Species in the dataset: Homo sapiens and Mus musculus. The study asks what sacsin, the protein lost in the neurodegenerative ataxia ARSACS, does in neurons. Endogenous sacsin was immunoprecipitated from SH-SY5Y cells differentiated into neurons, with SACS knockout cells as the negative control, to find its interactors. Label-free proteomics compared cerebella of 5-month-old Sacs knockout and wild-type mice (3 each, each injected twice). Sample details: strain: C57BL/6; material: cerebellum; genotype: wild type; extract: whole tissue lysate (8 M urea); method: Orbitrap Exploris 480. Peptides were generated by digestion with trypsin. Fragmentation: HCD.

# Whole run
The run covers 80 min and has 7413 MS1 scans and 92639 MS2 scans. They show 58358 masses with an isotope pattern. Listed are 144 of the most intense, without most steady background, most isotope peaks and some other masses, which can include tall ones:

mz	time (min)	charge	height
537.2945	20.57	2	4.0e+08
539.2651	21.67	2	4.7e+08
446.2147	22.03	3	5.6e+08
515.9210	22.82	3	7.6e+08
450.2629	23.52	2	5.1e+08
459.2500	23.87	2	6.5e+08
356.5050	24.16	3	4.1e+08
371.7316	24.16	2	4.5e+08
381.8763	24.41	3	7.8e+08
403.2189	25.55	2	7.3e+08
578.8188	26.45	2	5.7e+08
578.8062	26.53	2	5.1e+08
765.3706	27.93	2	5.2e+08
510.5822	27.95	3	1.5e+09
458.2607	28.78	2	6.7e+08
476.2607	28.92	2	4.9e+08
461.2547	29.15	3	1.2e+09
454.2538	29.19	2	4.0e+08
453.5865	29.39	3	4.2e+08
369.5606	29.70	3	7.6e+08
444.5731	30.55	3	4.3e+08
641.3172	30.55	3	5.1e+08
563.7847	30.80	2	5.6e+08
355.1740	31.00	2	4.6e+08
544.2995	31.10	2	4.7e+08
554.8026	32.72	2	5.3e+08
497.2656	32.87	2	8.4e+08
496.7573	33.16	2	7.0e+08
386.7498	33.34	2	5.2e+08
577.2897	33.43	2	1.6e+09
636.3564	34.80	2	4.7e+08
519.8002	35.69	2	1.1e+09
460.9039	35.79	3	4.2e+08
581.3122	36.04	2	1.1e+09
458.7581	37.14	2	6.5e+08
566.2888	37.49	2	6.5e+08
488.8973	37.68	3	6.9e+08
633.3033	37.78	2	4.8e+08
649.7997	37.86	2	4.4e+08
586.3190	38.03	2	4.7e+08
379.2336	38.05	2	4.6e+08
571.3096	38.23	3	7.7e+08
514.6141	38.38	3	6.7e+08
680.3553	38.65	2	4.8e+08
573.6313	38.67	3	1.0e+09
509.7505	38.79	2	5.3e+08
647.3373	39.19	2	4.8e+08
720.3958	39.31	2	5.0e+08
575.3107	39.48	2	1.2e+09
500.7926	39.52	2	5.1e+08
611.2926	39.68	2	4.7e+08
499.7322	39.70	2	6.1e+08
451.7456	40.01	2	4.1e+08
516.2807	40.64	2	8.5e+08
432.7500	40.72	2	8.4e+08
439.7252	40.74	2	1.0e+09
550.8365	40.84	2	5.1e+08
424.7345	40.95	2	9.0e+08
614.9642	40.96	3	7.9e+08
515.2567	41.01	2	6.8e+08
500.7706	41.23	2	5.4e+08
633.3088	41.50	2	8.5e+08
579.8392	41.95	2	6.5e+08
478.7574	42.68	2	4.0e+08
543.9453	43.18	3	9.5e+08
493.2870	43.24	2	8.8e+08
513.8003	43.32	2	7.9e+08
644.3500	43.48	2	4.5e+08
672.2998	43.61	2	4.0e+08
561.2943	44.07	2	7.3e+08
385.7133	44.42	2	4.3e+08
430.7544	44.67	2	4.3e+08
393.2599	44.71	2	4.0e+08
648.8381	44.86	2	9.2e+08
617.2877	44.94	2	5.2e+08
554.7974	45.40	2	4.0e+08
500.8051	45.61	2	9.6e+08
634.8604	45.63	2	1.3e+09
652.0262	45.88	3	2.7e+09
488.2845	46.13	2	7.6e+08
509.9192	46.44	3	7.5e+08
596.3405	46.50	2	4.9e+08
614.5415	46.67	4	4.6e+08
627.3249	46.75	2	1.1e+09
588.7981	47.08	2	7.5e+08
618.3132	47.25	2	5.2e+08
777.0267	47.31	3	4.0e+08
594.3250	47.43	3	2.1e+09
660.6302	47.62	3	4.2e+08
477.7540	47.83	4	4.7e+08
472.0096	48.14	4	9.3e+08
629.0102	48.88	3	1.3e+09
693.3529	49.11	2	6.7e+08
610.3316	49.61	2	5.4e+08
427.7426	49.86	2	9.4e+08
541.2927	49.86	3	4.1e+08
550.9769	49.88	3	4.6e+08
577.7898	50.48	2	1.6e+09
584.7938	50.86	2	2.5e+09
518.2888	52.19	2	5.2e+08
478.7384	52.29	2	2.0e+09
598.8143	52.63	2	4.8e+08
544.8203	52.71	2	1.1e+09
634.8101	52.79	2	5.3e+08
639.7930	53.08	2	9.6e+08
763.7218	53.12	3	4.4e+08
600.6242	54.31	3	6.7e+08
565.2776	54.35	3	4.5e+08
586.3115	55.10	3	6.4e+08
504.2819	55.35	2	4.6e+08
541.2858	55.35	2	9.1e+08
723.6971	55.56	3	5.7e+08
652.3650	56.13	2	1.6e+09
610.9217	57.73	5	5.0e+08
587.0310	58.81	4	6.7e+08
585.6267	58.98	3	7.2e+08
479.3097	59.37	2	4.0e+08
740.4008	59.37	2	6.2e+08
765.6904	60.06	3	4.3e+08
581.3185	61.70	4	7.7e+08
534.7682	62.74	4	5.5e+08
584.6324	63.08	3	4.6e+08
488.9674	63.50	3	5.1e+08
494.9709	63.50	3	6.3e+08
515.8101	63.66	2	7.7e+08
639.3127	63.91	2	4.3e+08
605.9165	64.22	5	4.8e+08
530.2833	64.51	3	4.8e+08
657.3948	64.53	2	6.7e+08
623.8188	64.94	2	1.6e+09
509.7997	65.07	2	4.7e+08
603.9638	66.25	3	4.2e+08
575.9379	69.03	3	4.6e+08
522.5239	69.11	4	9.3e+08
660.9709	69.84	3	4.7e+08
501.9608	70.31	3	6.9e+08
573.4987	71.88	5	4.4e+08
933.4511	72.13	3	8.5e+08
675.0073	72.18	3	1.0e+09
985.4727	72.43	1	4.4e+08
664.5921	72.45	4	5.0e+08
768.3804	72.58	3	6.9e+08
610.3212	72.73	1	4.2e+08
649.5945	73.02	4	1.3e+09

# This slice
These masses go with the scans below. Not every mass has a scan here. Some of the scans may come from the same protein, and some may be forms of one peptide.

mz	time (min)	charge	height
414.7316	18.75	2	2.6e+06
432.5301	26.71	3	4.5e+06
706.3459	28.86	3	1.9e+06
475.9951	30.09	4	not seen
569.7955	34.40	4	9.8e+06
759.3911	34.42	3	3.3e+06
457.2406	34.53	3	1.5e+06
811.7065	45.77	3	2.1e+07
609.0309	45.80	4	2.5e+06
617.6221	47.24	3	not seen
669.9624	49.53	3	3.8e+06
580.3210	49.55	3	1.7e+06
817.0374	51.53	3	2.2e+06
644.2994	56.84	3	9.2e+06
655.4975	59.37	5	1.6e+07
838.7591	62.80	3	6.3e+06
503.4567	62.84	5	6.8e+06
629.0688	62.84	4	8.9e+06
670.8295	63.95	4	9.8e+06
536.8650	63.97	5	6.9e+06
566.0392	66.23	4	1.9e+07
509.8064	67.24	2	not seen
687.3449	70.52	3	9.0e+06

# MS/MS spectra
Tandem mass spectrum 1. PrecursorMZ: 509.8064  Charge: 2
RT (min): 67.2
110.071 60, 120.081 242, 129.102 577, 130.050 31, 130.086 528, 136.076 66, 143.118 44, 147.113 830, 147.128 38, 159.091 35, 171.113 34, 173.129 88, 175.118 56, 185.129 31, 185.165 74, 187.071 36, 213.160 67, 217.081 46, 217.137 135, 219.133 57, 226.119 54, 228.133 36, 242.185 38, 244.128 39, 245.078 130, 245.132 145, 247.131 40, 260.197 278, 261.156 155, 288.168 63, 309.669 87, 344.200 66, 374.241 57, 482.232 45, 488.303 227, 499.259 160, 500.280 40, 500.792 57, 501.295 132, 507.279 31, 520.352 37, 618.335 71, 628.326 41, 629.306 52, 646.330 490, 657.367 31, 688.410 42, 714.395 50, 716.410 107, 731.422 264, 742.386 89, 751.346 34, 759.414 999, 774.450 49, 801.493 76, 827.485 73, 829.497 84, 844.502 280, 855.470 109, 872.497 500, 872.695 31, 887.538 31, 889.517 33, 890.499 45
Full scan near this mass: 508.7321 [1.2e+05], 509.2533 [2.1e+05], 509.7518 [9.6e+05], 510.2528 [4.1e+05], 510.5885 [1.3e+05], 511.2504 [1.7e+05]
Matched peaks:
m/z 120.081: immonium F
m/z 129.102: y1-H2O
m/z 130.086: y1-NH3
m/z 147.113: y1
m/z 228.133: b2
m/z 242.185: y2-H2O
m/z 260.197: y2
m/z 374.241: int FLL
m/z 482.232: b4-NH3
m/z 499.259: b4
m/z 501.295: precursor-NH3²⁺
m/z 520.352: y4
m/z 618.335: a5
m/z 628.326: b5-H2O
m/z 629.306: b5-NH3
m/z 646.330: b5
m/z 731.422: a6
m/z 742.386: b6-NH3
m/z 759.414: b6
m/z 774.450: y6-NH3
m/z 844.502: a7
m/z 855.470: b7-NH3
m/z 872.497: b7
m/z 887.538: y7-NH3
Call: [Carbamyl]-ALRDFLLK (prob. 90%)
From: Carbonyl reductase [NADPH] 1 (Cbr1, P48758)

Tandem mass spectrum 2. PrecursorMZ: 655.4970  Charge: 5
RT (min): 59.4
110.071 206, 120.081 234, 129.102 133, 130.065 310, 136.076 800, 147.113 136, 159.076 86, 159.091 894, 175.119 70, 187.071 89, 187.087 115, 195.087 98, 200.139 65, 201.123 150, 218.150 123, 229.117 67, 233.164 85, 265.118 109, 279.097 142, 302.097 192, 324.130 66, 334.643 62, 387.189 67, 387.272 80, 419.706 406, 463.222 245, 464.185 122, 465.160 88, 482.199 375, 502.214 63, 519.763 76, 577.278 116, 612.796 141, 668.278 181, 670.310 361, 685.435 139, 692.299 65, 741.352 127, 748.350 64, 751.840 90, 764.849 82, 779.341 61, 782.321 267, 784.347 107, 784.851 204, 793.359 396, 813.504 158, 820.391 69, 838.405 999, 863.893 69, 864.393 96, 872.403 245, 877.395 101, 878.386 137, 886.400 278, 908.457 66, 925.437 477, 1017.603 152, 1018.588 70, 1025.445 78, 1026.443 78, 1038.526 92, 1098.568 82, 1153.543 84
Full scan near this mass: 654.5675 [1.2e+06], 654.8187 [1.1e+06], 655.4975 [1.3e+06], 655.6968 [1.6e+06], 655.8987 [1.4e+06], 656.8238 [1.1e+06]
Matched peaks:
m/z 110.071: immonium H
m/z 120.081: immonium F
m/z 129.102: y1-H2O
m/z 136.076: immonium Y
m/z 147.113: y1
m/z 159.076: int SA
m/z 159.091: immonium W
m/z 187.071: int GE
m/z 195.087: b2
m/z 200.139: y2-H2O
m/z 201.123: y2-NH3
m/z 218.150: y2
m/z 229.117: int DL
m/z 279.097: int YD
m/z 302.097: int DAD
m/z 324.130: b3
m/z 334.643: b6²⁺
m/z 387.189: int ADLS
m/z 419.706: y8²⁺
m/z 463.222: y9²⁺
m/z 464.185: b5-H2O
m/z 465.160: int YDAD
m/z 482.199: b5
m/z 519.763: y10²⁺
m/z 577.278: y11²⁺
m/z 612.796: y12²⁺
m/z 668.278: b6
m/z 670.310: y6
m/z 741.352: y7
m/z 751.840: y14²⁺
m/z 764.849: b13²⁺
m/z 782.321: b7
m/z 784.347: b14-H2O²⁺
m/z 784.851: b14-NH3²⁺
m/z 793.359: b14²⁺
m/z 820.391: y8-H2O
m/z 838.405: y8
m/z 864.393: y16-H2O²⁺
m/z 877.395: b8-H2O
m/z 878.386: b8-NH3
m/z 886.400: b15²⁺
m/z 925.437: y9
m/z 1025.445: b17²⁺
m/z 1038.526: y10
m/z 1153.543: y11
Call: HGESAWNLENRFSGWYDADLSPAGHEEAK (prob. 99%)
From: Phosphoglycerate mutase 1 (Pgam1, Q9DBJ1)

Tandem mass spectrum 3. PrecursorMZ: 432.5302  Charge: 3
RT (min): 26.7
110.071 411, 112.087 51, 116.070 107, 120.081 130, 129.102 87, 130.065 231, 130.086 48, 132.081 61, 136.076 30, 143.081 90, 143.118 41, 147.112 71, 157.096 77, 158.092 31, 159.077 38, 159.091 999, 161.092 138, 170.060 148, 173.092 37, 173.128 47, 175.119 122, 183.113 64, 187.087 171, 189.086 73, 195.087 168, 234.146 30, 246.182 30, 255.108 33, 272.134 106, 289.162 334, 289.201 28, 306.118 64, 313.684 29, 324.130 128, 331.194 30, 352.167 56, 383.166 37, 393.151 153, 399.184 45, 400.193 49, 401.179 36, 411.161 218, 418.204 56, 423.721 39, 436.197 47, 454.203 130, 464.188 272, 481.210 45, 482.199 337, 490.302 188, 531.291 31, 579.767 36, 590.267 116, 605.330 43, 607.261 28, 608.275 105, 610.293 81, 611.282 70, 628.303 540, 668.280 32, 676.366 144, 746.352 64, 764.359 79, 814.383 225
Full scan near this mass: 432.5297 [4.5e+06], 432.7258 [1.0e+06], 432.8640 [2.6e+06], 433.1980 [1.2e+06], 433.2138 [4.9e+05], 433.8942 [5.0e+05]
Matched peaks: no assignments
Call: no peptide assigned

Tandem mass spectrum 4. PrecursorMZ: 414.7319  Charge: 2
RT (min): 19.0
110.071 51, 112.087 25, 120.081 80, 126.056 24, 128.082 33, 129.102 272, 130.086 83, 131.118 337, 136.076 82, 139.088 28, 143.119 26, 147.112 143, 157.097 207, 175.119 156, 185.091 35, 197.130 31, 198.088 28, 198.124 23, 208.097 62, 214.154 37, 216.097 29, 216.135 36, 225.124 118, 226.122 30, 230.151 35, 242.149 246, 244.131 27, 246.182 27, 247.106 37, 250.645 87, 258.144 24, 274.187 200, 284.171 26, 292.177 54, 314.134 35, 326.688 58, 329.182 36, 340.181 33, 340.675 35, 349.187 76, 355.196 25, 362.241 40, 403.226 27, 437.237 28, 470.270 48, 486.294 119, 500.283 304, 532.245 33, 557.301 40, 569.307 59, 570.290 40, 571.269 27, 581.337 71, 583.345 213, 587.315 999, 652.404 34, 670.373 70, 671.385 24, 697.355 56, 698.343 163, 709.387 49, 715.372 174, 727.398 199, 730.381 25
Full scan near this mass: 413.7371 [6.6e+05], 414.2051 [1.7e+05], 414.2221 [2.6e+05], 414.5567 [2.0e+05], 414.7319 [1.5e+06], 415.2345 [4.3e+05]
Matched peaks:
m/z 112.087: immonium R-NH3
m/z 175.119: y1
m/z 185.091: int SP
m/z 198.088: int QS-H2O
m/z 214.154: a2
m/z 216.097: int QS
m/z 225.124: b2-NH3
m/z 242.149: b2
m/z 250.645: y4²⁺
m/z 274.187: y2
m/z 314.134: int SPE
m/z 329.182: b3
m/z 349.187: y6-H2O²⁺
m/z 403.226: y3
m/z 500.283: y4
m/z 569.307: y5-H2O
m/z 570.290: y5-NH3
m/z 587.315: y5
m/z 698.343: y6-NH3
m/z 715.372: y6
Call: LQSPEVR (prob. 99%)
From: Metabotropic glutamate receptor 1 (Grm1, P97772) (or a close relative)
Likely co-fragmented peptide: VGSPPLEK/2 at m/z 413.74, with y1 147.112, b2 157.097, b3 244.131, y4 486.294, y5 583.345, y6 670.373, y7 727.398

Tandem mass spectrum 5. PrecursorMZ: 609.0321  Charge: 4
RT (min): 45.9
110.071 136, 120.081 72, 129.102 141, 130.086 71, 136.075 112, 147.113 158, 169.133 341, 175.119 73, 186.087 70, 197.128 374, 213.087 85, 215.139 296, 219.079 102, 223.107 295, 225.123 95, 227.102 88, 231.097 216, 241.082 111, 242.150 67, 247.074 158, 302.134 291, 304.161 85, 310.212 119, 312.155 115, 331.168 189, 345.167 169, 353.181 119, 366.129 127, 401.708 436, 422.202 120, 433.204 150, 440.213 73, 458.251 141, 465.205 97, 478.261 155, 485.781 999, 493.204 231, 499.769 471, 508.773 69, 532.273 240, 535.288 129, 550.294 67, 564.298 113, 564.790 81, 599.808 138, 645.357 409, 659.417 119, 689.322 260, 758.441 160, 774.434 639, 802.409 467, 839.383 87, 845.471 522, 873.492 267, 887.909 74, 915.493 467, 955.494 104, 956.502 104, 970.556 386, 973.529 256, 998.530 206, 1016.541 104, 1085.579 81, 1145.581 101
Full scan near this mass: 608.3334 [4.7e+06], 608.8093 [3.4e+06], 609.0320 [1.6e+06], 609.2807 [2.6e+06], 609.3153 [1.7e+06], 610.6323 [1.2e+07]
Matched peaks:
m/z 110.071: immonium H
m/z 120.081: immonium F
m/z 129.102: y1-H2O
m/z 130.086: y1-NH3
m/z 136.075: immonium Y
m/z 147.113: y1
m/z 223.107: a2
m/z 366.129: b3
m/z 465.205: b4
m/z 839.383: y14²⁺
m/z 887.909: y15²⁺
m/z 955.494: y8
m/z 956.502: y8 13C
Call: SYDVPPPPM[Oxidation]EPDHPFYSNISK (prob. 90%)
From: Phosphoglycerate mutase 1 (Pgam1, Q9DBJ1) (or a close relative)

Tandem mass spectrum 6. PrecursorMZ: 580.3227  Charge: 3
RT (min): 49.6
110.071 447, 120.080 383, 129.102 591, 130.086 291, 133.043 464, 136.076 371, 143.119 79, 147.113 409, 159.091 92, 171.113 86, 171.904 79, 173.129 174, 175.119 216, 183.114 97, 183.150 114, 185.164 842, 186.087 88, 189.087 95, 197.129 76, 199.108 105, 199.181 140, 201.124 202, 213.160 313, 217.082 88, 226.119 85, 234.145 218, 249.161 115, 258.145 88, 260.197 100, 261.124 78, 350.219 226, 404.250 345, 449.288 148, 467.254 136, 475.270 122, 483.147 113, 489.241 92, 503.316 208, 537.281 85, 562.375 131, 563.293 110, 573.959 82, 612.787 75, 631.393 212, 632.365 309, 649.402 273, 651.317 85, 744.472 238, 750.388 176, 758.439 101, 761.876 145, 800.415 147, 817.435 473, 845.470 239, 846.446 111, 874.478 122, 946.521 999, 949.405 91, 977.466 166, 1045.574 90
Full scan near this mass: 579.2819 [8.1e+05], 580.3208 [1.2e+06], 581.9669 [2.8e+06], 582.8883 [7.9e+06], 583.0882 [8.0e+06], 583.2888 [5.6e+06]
Matched peaks:
m/z 110.071: immonium H
m/z 129.102: y1-H2O
m/z 130.086: y1-NH3
m/z 133.043: immonium C(cam)
m/z 143.119: int GL-CO
m/z 147.113: y1
m/z 171.113: int GL
m/z 173.129: int LS-CO
m/z 183.114: int LS-H2O
m/z 185.164: a2
m/z 186.087: int GQ
m/z 201.124: int LS
m/z 213.160: b2
m/z 234.145: y2
m/z 258.145: int GLS
m/z 350.219: b3
m/z 404.250: y4
m/z 449.288: b4
m/z 489.241: y9²⁺
m/z 503.316: y5
m/z 562.375: b5
m/z 631.393: b6-H2O
m/z 632.365: y6
m/z 649.402: b6
m/z 744.472: b7-H2O
m/z 800.415: y8-NH3
m/z 817.435: y8
m/z 977.466: y9
Call: LVHVLSLC[Carbamidomethyl]GQEVGLSK (prob. 99%)
From: Protein furry homolog (Fry, E9Q8I9)

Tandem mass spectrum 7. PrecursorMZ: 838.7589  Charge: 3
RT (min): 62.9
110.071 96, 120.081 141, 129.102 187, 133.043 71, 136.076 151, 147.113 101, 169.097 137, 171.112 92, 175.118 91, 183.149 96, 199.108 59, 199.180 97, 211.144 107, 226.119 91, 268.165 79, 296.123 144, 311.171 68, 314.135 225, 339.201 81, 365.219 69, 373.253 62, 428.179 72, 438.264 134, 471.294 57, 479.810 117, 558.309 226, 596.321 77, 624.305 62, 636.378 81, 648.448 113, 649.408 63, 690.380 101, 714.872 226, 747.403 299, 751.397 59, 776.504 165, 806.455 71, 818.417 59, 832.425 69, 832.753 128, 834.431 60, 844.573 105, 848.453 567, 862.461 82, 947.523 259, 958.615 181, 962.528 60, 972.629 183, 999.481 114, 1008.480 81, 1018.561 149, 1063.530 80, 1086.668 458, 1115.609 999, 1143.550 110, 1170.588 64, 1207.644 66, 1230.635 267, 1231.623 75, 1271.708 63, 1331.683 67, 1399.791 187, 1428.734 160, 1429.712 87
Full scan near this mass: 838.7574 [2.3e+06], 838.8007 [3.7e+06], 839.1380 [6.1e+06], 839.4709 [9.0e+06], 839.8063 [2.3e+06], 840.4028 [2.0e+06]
Matched peaks:
m/z 110.071: immonium H
m/z 120.081: immonium F
m/z 175.118: y1
m/z 832.425: precursor-H2O³⁺
m/z 832.753: precursor-NH3³⁺
m/z 999.481: y7
m/z 1008.480: y15²⁺
Call: LRLDTNTRNPWFPEFWQHR selected as M+1 (prob. 55%)
From: Metabotropic glutamate receptor 1 (Grm1, P97772), if the peptide is right

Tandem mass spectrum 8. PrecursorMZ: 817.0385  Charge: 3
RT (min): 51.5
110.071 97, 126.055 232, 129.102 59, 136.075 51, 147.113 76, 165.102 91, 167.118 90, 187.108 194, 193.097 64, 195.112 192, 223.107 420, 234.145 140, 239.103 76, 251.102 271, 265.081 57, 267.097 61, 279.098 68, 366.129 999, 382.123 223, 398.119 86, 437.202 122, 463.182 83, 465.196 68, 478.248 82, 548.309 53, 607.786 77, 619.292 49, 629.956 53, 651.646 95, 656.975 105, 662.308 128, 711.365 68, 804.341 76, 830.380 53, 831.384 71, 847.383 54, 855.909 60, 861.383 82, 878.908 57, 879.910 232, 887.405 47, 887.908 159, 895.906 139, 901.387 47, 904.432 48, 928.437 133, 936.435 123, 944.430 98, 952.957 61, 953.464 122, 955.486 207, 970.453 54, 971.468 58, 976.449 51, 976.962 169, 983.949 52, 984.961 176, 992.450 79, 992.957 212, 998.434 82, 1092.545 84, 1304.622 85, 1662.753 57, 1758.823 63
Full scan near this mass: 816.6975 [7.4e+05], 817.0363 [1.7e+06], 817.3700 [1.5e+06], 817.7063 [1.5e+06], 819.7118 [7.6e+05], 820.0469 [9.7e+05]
Matched peaks:
m/z 110.071: immonium H
m/z 129.102: y1-H2O
m/z 136.075: immonium Y
m/z 147.113: y1
m/z 167.118: int PP-CO
m/z 195.112: int PP
m/z 223.107: a2
m/z 234.145: y2
m/z 251.102: b2
m/z 279.098: int YD
m/z 366.129: b3
m/z 437.202: a4
m/z 465.196: b4
m/z 478.248: y8²⁺
m/z 711.365: y6
m/z 831.384: y14²⁺
m/z 879.910: y15²⁺
m/z 936.435: y16²⁺
m/z 955.486: y8
m/z 983.949: y17-H2O²⁺
m/z 992.957: y17²⁺
m/z 998.434: b9-H2O
m/z 1092.545: y9
m/z 1304.622: y11
m/z 1758.823: y15
Call: SYDVP[Oxidation]P[Oxidation]PPMEPDHPFYSNISK (prob. 25%); alternatively SYDVPPPP[Oxidation]M[Oxidation]EPDHPFYSNISK (prob. 20%); alternatively SYDVP[Oxidation]PP[Oxidation]PMEPDHPFYSNISK (prob. 10%); alternatively SYDVPP[Oxidation]P[Oxidation]PMEPDHPFYSNISK (prob. 5%)
The peaks do not settle the modification site.
From: Phosphoglycerate mutase 1 (Pgam1, Q9DBJ1) (or a close relative), if the peptide is right

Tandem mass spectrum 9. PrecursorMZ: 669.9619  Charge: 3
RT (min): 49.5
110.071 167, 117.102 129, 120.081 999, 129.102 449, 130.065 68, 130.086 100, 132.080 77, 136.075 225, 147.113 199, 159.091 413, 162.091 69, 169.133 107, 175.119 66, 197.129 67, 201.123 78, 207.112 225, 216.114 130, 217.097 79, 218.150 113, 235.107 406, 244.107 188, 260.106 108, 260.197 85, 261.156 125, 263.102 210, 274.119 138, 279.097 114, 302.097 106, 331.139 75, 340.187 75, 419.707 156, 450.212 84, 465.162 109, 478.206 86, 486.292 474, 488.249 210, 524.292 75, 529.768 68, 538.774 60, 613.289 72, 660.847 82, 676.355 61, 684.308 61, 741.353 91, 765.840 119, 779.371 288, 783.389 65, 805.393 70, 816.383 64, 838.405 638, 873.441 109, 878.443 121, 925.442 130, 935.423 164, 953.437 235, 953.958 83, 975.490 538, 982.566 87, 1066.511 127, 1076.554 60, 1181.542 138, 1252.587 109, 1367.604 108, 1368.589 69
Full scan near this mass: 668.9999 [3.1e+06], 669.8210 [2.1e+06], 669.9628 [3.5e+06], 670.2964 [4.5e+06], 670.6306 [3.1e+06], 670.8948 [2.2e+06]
Relative to scan 2, the neutral mass is about 1265.58 Da lighter. The peaks in common include that scan's y1, y2, y7, y8 and y8²⁺.
Matched peaks:
m/z 110.071: immonium H
m/z 120.081: immonium F
m/z 129.102: y1-H2O
m/z 130.086: y1-NH3
m/z 136.075: immonium Y
m/z 147.113: y1
m/z 159.091: immonium W
m/z 201.123: y2-NH3
m/z 207.112: a2
m/z 216.114: int GW-CO
m/z 217.097: b2-H2O
m/z 218.150: y2
m/z 235.107: b2
m/z 244.107: int GW
m/z 274.119: b3-H2O
m/z 279.097: int YD
m/z 302.097: int DAD
m/z 331.139: int SGW
m/z 419.707: y8²⁺
m/z 450.212: a4
m/z 465.162: int YDAD
m/z 478.206: b4
m/z 613.289: y5
m/z 684.308: y13²⁺
m/z 741.353: y7
m/z 765.840: y14²⁺
m/z 838.405: y8
m/z 935.423: y9-H2O
m/z 953.437: y9
m/z 1066.511: y10
m/z 1181.542: y11
m/z 1252.587: y12
m/z 1367.604: y13
Call: FSGWYDADLS[Formyl]PAGHEEAK (prob. 90%)
From: Phosphoglycerate mutase 1 (Pgam1, Q9DBJ1)

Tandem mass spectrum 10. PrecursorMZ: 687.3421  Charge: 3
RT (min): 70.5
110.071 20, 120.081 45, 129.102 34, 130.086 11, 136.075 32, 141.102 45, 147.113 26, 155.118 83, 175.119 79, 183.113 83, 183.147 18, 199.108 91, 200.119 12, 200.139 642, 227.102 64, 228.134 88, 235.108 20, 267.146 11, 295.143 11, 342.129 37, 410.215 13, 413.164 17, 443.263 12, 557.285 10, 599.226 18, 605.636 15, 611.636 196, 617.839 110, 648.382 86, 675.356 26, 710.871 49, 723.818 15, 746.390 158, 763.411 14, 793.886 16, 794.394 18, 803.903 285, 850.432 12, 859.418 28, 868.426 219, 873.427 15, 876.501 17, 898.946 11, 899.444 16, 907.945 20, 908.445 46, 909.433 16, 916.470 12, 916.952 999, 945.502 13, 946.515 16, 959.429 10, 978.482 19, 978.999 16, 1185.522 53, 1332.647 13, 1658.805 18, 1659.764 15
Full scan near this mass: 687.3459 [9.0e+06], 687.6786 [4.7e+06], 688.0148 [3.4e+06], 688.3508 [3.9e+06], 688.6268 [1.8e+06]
Matched peaks:
m/z 120.081: immonium F
m/z 175.119: y1
m/z 199.108: int PE-CO
m/z 200.139: a2
m/z 227.102: int PE
m/z 228.134: b2
m/z 342.129: int PED
m/z 413.164: int PEDA
m/z 599.226: int PEDAAD
m/z 611.636: y16³⁺
m/z 617.839: y10²⁺
m/z 648.382: y5
m/z 675.356: y11²⁺
m/z 710.871: y12²⁺
m/z 746.390: y13²⁺
m/z 763.411: y6
m/z 803.903: y14²⁺
m/z 859.418: y15-H2O²⁺
m/z 868.426: y15²⁺
m/z 876.501: y7
m/z 907.945: y16-H2O²⁺
m/z 908.445: y16-NH3²⁺
m/z 916.952: y16²⁺
Call: NIPEDAADMARLDFNLVR (prob. 99%)
From: Bifunctional purine biosynthesis protein ATIC (Atic, Q9CWJ9)

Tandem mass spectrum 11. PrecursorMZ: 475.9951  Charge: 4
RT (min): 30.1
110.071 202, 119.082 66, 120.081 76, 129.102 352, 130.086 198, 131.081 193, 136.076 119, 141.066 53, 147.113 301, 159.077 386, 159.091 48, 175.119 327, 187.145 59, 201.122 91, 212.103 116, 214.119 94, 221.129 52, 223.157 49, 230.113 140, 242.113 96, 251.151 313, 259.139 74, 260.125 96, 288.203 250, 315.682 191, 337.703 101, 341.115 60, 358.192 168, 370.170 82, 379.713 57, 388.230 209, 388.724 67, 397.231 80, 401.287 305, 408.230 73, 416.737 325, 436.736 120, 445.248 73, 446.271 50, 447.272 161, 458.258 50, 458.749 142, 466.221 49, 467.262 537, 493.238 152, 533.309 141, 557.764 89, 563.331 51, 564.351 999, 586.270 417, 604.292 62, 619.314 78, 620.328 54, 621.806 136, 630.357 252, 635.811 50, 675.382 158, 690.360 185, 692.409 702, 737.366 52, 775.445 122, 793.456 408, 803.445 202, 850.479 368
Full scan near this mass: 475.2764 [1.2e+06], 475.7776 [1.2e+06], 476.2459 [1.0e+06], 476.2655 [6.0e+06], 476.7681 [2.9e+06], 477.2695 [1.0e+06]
Matched peaks:
m/z 120.081: b2-NH3²⁺
m/z 175.119: y1
m/z 288.203: y2
m/z 315.682: y6²⁺
m/z 446.271: y4
m/z 493.238: b8²⁺
m/z 533.309: y5
m/z 557.764: b9²⁺
m/z 586.270: b10²⁺
m/z 630.357: y6
m/z 635.811: b11²⁺
Call: RVRLDDDDEGVPSSALR selected as M+1 (prob. 99%)
From: Cyclin-dependent kinase 5 (Cdk5, P49615)

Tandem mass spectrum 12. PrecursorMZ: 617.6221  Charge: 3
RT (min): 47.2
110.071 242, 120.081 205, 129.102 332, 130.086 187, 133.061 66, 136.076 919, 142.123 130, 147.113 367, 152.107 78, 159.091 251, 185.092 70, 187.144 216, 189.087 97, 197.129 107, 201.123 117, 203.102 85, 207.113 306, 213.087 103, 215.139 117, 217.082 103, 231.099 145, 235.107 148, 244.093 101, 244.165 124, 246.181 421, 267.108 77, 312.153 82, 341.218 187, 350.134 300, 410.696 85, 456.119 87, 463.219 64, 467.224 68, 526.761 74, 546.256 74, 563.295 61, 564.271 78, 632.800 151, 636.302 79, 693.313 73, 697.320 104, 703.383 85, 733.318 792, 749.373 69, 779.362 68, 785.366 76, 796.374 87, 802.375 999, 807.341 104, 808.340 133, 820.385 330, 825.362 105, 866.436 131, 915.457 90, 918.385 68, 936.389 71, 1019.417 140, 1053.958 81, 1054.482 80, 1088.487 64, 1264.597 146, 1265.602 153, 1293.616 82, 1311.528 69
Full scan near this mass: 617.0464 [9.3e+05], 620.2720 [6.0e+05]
Matched peaks: no assignments
Call: not identified

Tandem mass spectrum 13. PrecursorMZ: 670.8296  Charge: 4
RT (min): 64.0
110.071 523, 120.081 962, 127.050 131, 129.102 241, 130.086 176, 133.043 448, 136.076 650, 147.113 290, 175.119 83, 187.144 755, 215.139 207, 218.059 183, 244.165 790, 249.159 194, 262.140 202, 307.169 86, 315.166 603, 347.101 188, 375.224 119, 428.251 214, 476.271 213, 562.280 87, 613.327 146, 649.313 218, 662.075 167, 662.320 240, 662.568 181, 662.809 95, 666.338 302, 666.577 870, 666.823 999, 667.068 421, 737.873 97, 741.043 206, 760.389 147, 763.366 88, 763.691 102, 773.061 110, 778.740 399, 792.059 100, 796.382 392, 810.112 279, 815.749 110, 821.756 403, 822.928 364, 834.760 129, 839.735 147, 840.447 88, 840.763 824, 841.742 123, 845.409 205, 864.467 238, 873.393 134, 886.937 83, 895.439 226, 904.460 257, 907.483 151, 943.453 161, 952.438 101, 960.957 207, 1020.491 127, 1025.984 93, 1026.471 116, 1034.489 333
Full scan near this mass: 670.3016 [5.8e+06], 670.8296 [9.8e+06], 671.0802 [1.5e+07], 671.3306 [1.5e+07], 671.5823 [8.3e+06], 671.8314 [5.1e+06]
Matched peaks:
m/z 110.071: immonium H
m/z 120.081: immonium F
m/z 129.102: y1-H2O
m/z 130.086: y1-NH3
m/z 133.043: a1
m/z 136.076: immonium Y
m/z 147.113: y1
m/z 187.144: int TL-CO
m/z 215.139: int TL
m/z 218.059: b2
m/z 262.140: y2
m/z 307.169: y5²⁺
m/z 347.101: b3
m/z 375.224: y3
m/z 476.271: y4
m/z 613.327: y5
m/z 666.577: precursor-NH3⁴⁺
m/z 666.823: precursor-NH3⁴⁺ 13C
m/z 667.068: precursor-NH3⁴⁺ 13C2
m/z 737.873: y12²⁺
m/z 741.043: y18³⁺
m/z 760.389: y6
m/z 778.740: y19³⁺
m/z 821.756: y20³⁺
m/z 822.928: y14²⁺
m/z 840.763: y21³⁺
m/z 845.409: b21³⁺
m/z 873.393: b7
m/z 895.439: b15²⁺
m/z 904.460: y15²⁺
m/z 952.438: b16-NH3²⁺
m/z 960.957: b16²⁺
m/z 1025.984: b17-NH3²⁺
m/z 1034.489: b17²⁺
Call: C[Carbamidomethyl]GEIREQYGIQRVEAMFHTLDK (prob. 99%)
From: Metabotropic glutamate receptor 1 (Grm1, P97772)

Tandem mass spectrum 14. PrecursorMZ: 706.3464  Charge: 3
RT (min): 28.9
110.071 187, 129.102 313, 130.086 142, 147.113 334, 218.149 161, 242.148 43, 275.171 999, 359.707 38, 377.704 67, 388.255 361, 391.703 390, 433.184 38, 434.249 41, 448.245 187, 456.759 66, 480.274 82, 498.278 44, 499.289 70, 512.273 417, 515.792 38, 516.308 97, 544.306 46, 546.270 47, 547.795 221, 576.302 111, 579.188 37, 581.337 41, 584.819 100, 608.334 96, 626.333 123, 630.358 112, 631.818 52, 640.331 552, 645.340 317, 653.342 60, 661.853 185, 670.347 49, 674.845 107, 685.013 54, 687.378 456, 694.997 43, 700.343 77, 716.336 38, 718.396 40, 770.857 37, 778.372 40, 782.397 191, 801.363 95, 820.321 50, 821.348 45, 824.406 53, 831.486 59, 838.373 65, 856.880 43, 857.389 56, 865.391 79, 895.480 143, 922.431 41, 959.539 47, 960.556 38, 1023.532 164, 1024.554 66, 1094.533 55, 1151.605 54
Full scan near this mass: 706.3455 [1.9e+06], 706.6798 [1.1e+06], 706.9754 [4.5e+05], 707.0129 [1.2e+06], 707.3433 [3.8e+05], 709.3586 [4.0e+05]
Matched peaks: no assignments
Call: unknown

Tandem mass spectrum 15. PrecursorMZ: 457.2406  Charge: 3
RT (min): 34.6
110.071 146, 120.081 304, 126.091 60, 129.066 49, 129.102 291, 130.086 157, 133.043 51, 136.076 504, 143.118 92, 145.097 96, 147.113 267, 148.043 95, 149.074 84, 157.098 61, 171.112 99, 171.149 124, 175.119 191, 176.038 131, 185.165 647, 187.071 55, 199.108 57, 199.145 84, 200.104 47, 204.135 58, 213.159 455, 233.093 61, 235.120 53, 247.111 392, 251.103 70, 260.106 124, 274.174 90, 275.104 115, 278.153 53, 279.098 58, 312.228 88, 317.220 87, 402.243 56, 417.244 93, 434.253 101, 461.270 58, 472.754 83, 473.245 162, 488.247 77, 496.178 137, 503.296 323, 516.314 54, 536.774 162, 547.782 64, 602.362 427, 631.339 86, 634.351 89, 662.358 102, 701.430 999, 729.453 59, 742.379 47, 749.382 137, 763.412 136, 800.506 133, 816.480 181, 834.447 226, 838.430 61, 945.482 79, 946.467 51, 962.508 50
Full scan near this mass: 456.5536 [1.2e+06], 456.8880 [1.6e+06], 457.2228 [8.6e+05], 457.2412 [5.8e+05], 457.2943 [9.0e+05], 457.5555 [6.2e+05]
Matched peaks:
m/z 110.071: immonium H
m/z 120.081: immonium F
m/z 129.102: y1-H2O
m/z 130.086: y1-NH3
m/z 136.076: immonium Y
m/z 147.113: y1
m/z 278.153: y2
m/z 488.247: y7²⁺
m/z 536.774: y8²⁺
m/z 838.430: y6
Call: VPTPHFHYIMK (prob. 99%)
From: Ectonucleotide pyrophosphatase/phosphodiesterase family member 5 (Enpp5, Q9EQG7)

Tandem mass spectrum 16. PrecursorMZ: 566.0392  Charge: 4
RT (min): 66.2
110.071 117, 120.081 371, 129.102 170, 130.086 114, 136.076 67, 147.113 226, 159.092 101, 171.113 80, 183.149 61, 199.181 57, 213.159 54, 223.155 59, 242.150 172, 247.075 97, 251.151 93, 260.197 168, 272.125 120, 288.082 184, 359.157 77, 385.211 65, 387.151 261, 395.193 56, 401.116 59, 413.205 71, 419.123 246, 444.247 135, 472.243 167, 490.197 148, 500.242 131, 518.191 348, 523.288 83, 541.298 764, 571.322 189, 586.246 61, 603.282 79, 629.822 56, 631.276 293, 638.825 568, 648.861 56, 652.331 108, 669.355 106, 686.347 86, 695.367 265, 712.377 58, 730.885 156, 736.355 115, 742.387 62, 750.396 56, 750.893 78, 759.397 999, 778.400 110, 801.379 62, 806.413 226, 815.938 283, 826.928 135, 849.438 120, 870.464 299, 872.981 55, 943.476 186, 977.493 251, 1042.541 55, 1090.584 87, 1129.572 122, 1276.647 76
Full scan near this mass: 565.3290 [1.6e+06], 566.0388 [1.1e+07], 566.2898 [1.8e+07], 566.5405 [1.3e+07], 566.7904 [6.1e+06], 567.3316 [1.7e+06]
Matched peaks:
m/z 110.071: immonium H
m/z 120.081: immonium F
m/z 129.102: y1-H2O
m/z 130.086: y1-NH3
m/z 147.113: y1
m/z 171.113: int IG
m/z 213.159: int VI
m/z 242.150: int IGA
m/z 247.075: b2
m/z 272.125: int GDV
m/z 288.082: int DGD
m/z 385.211: int GDVI
m/z 387.151: int DGDV
m/z 395.193: int PPAE
m/z 401.116: b4-H2O
m/z 419.123: b4
m/z 444.247: y4
m/z 472.243: y8²⁺
m/z 490.197: a5
m/z 518.191: b5
m/z 523.288: y5-H2O
m/z 541.298: y5
m/z 603.282: a6
m/z 629.822: y11-H2O²⁺
m/z 631.276: b6
m/z 638.825: y11²⁺
m/z 652.331: y6-NH3
m/z 669.355: y6
m/z 695.367: y12²⁺
m/z 730.885: y13²⁺
m/z 750.396: y14-H2O²⁺
m/z 750.893: y14-H2O²⁺ 13C
m/z 759.397: y14²⁺
m/z 801.379: b8
m/z 806.413: y7
m/z 815.938: y15²⁺
m/z 943.476: y8
m/z 1042.541: y9
m/z 1129.572: y10
m/z 1276.647: y11
Call: MDGDVIIGALFSVHHQPPAEK (prob. 99%)
From: Metabotropic glutamate receptor 1 (Grm1, P97772)

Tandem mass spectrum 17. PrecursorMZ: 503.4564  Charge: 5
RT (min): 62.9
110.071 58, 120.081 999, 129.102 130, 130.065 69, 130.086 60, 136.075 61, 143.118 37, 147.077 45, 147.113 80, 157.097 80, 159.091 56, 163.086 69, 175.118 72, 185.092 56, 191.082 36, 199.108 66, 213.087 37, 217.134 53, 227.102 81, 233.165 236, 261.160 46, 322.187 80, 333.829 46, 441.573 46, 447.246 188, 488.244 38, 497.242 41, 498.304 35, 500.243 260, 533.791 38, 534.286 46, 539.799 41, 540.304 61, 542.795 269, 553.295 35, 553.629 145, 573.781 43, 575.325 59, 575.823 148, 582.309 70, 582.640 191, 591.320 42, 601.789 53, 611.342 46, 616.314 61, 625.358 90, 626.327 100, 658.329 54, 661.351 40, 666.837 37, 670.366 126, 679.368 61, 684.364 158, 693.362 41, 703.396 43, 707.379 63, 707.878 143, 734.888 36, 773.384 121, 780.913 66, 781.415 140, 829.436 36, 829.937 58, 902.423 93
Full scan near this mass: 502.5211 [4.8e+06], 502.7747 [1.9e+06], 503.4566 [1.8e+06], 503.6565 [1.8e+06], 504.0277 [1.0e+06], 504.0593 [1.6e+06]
Matched peaks:
m/z 110.071: immonium H
m/z 120.081: immonium F
m/z 159.091: immonium W
m/z 175.118: y1
m/z 199.108: int PE-CO
m/z 227.102: int PE
m/z 333.829: y7³⁺
m/z 498.304: b4
m/z 500.243: y7²⁺
m/z 533.791: b9-H2O²⁺
m/z 534.286: b9-NH3²⁺
m/z 542.795: b9²⁺
m/z 573.781: y8²⁺
m/z 582.309: b10-H2O²⁺
m/z 591.320: b10²⁺
m/z 684.364: b11²⁺
m/z 773.384: y5
m/z 902.423: y6
Call: LRLDTNTRNPWFPEFWQHR (prob. 99%)
From: Metabotropic glutamate receptor 1 (Grm1, P97772)

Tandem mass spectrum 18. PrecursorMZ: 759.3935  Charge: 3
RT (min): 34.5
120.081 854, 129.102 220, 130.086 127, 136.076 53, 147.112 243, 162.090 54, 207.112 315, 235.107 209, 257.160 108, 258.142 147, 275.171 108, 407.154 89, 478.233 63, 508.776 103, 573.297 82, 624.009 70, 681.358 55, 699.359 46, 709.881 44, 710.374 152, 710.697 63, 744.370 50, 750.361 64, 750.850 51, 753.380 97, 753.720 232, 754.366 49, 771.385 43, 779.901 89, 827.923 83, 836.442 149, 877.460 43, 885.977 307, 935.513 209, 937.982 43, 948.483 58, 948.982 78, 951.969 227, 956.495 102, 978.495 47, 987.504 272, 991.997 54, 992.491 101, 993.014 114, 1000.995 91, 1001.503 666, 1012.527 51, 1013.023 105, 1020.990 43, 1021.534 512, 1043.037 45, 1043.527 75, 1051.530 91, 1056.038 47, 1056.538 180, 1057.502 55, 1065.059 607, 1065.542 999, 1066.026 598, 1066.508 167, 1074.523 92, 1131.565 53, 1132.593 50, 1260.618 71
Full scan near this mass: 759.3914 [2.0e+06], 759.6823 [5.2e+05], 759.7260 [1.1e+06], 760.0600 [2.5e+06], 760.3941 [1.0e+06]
Matched peaks:
m/z 120.081: immonium F
m/z 129.102: y1-H2O
m/z 130.086: y1-NH3
m/z 147.112: y1
m/z 207.112: a2
m/z 235.107: b2
m/z 257.160: y2-H2O
m/z 258.142: y2-NH3
m/z 275.171: y2
m/z 407.154: b4
m/z 508.776: b10²⁺
m/z 573.297: y10²⁺
m/z 681.358: y19³⁺
m/z 710.374: y20³⁺
m/z 744.370: y13²⁺
m/z 753.380: precursor-H2O³⁺
m/z 753.720: precursor-NH3³⁺
m/z 771.385: y14-NH3²⁺
m/z 779.901: y14²⁺
m/z 827.923: y15-NH3²⁺
m/z 836.442: y15²⁺
m/z 877.460: y16-NH3²⁺
m/z 885.977: y16²⁺
m/z 935.513: y17²⁺
m/z 951.969: b18²⁺
m/z 992.491: b19-H2O²⁺
m/z 993.014: y18²⁺
m/z 1001.503: b19²⁺
m/z 1012.527: y19-H2O²⁺
m/z 1013.023: y19-NH3²⁺
m/z 1021.534: y19²⁺
m/z 1056.038: y20-H2O²⁺
m/z 1056.538: b20-H2O²⁺
m/z 1065.059: y20²⁺
m/z 1065.542: b20²⁺
m/z 1131.565: b11
m/z 1260.618: b12
Call: FSGDVVLAARDEERGQTAVQK (prob. 99%)
From: Carbonyl reductase [NADPH] 1 (Cbr1, P48758)

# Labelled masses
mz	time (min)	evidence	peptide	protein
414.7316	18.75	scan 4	LQSPEVR	Grm1 (or a close relative)
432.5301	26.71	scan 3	unlabelled	-
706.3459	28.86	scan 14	unlabelled	-
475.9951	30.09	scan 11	RVRLDDDDEGVPSSALR selected as M+1	Cdk5
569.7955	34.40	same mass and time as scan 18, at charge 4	FSGDVVLAARDEERGQTAVQK	Cbr1
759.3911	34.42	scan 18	FSGDVVLAARDEERGQTAVQK	Cbr1
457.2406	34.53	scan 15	VPTPHFHYIMK	Enpp5
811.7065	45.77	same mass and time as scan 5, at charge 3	SYDVPPPPM[Oxidation]EPDHPFYSNISK	Pgam1 (or a close relative)
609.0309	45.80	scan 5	SYDVPPPPM[Oxidation]EPDHPFYSNISK	Pgam1 (or a close relative)
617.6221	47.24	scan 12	unlabelled	-
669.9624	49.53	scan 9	FSGWYDADLS[Formyl]PAGHEEAK	Pgam1
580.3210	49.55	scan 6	LVHVLSLC[Carbamidomethyl]GQEVGLSK	Fry
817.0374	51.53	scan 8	SYDVP[Oxidation]P[Oxidation]PPMEPDHPFYSNISK (only a guess)	Pgam1 (or a close relative), if the peptide is right
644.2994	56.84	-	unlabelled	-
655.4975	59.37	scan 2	HGESAWNLENRFSGWYDADLSPAGHEEAK	Pgam1
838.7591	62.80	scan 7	LRLDTNTRNPWFPEFWQHR selected as M+1 (uncertain)	Grm1, if the peptide is right
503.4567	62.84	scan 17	LRLDTNTRNPWFPEFWQHR	Grm1
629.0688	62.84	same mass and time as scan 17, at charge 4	LRLDTNTRNPWFPEFWQHR	Grm1
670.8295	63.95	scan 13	C[Carbamidomethyl]GEIREQYGIQRVEAMFHTLDK	Grm1
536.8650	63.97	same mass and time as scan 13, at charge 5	C[Carbamidomethyl]GEIREQYGIQRVEAMFHTLDK	Grm1
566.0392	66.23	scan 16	MDGDVIIGALFSVHHQPPAEK	Grm1
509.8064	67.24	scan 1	[Carbamyl]-ALRDFLLK	Cbr1
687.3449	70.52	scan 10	NIPEDAADMARLDFNLVR	Atic

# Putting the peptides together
- Scans 1 and 18: 2 peptides of Carbonyl reductase [NADPH] 1 (Cbr1, P48758). These scans cover residues 29-49 and 72-79 of its 277 residues.
- Scans 2, 5 and 9: 3 peptides of Phosphoglycerate mutase 1 (Pgam1, Q9DBJ1). These scans cover residues 11-39 and 118-138 of its 254 residues. 1 of the peptides could also come from a close relative. Scan 8 may belong here too.
- Scans 4, 13, 16 and 17: 4 peptides of Metabotropic glutamate receptor 1 (Grm1, P97772). These scans cover residues 41-61, 67-88, 342-348 and 357-375 of its 1199 residues. 1 of the peptides could also come from a close relative. Scan 7 may belong here too.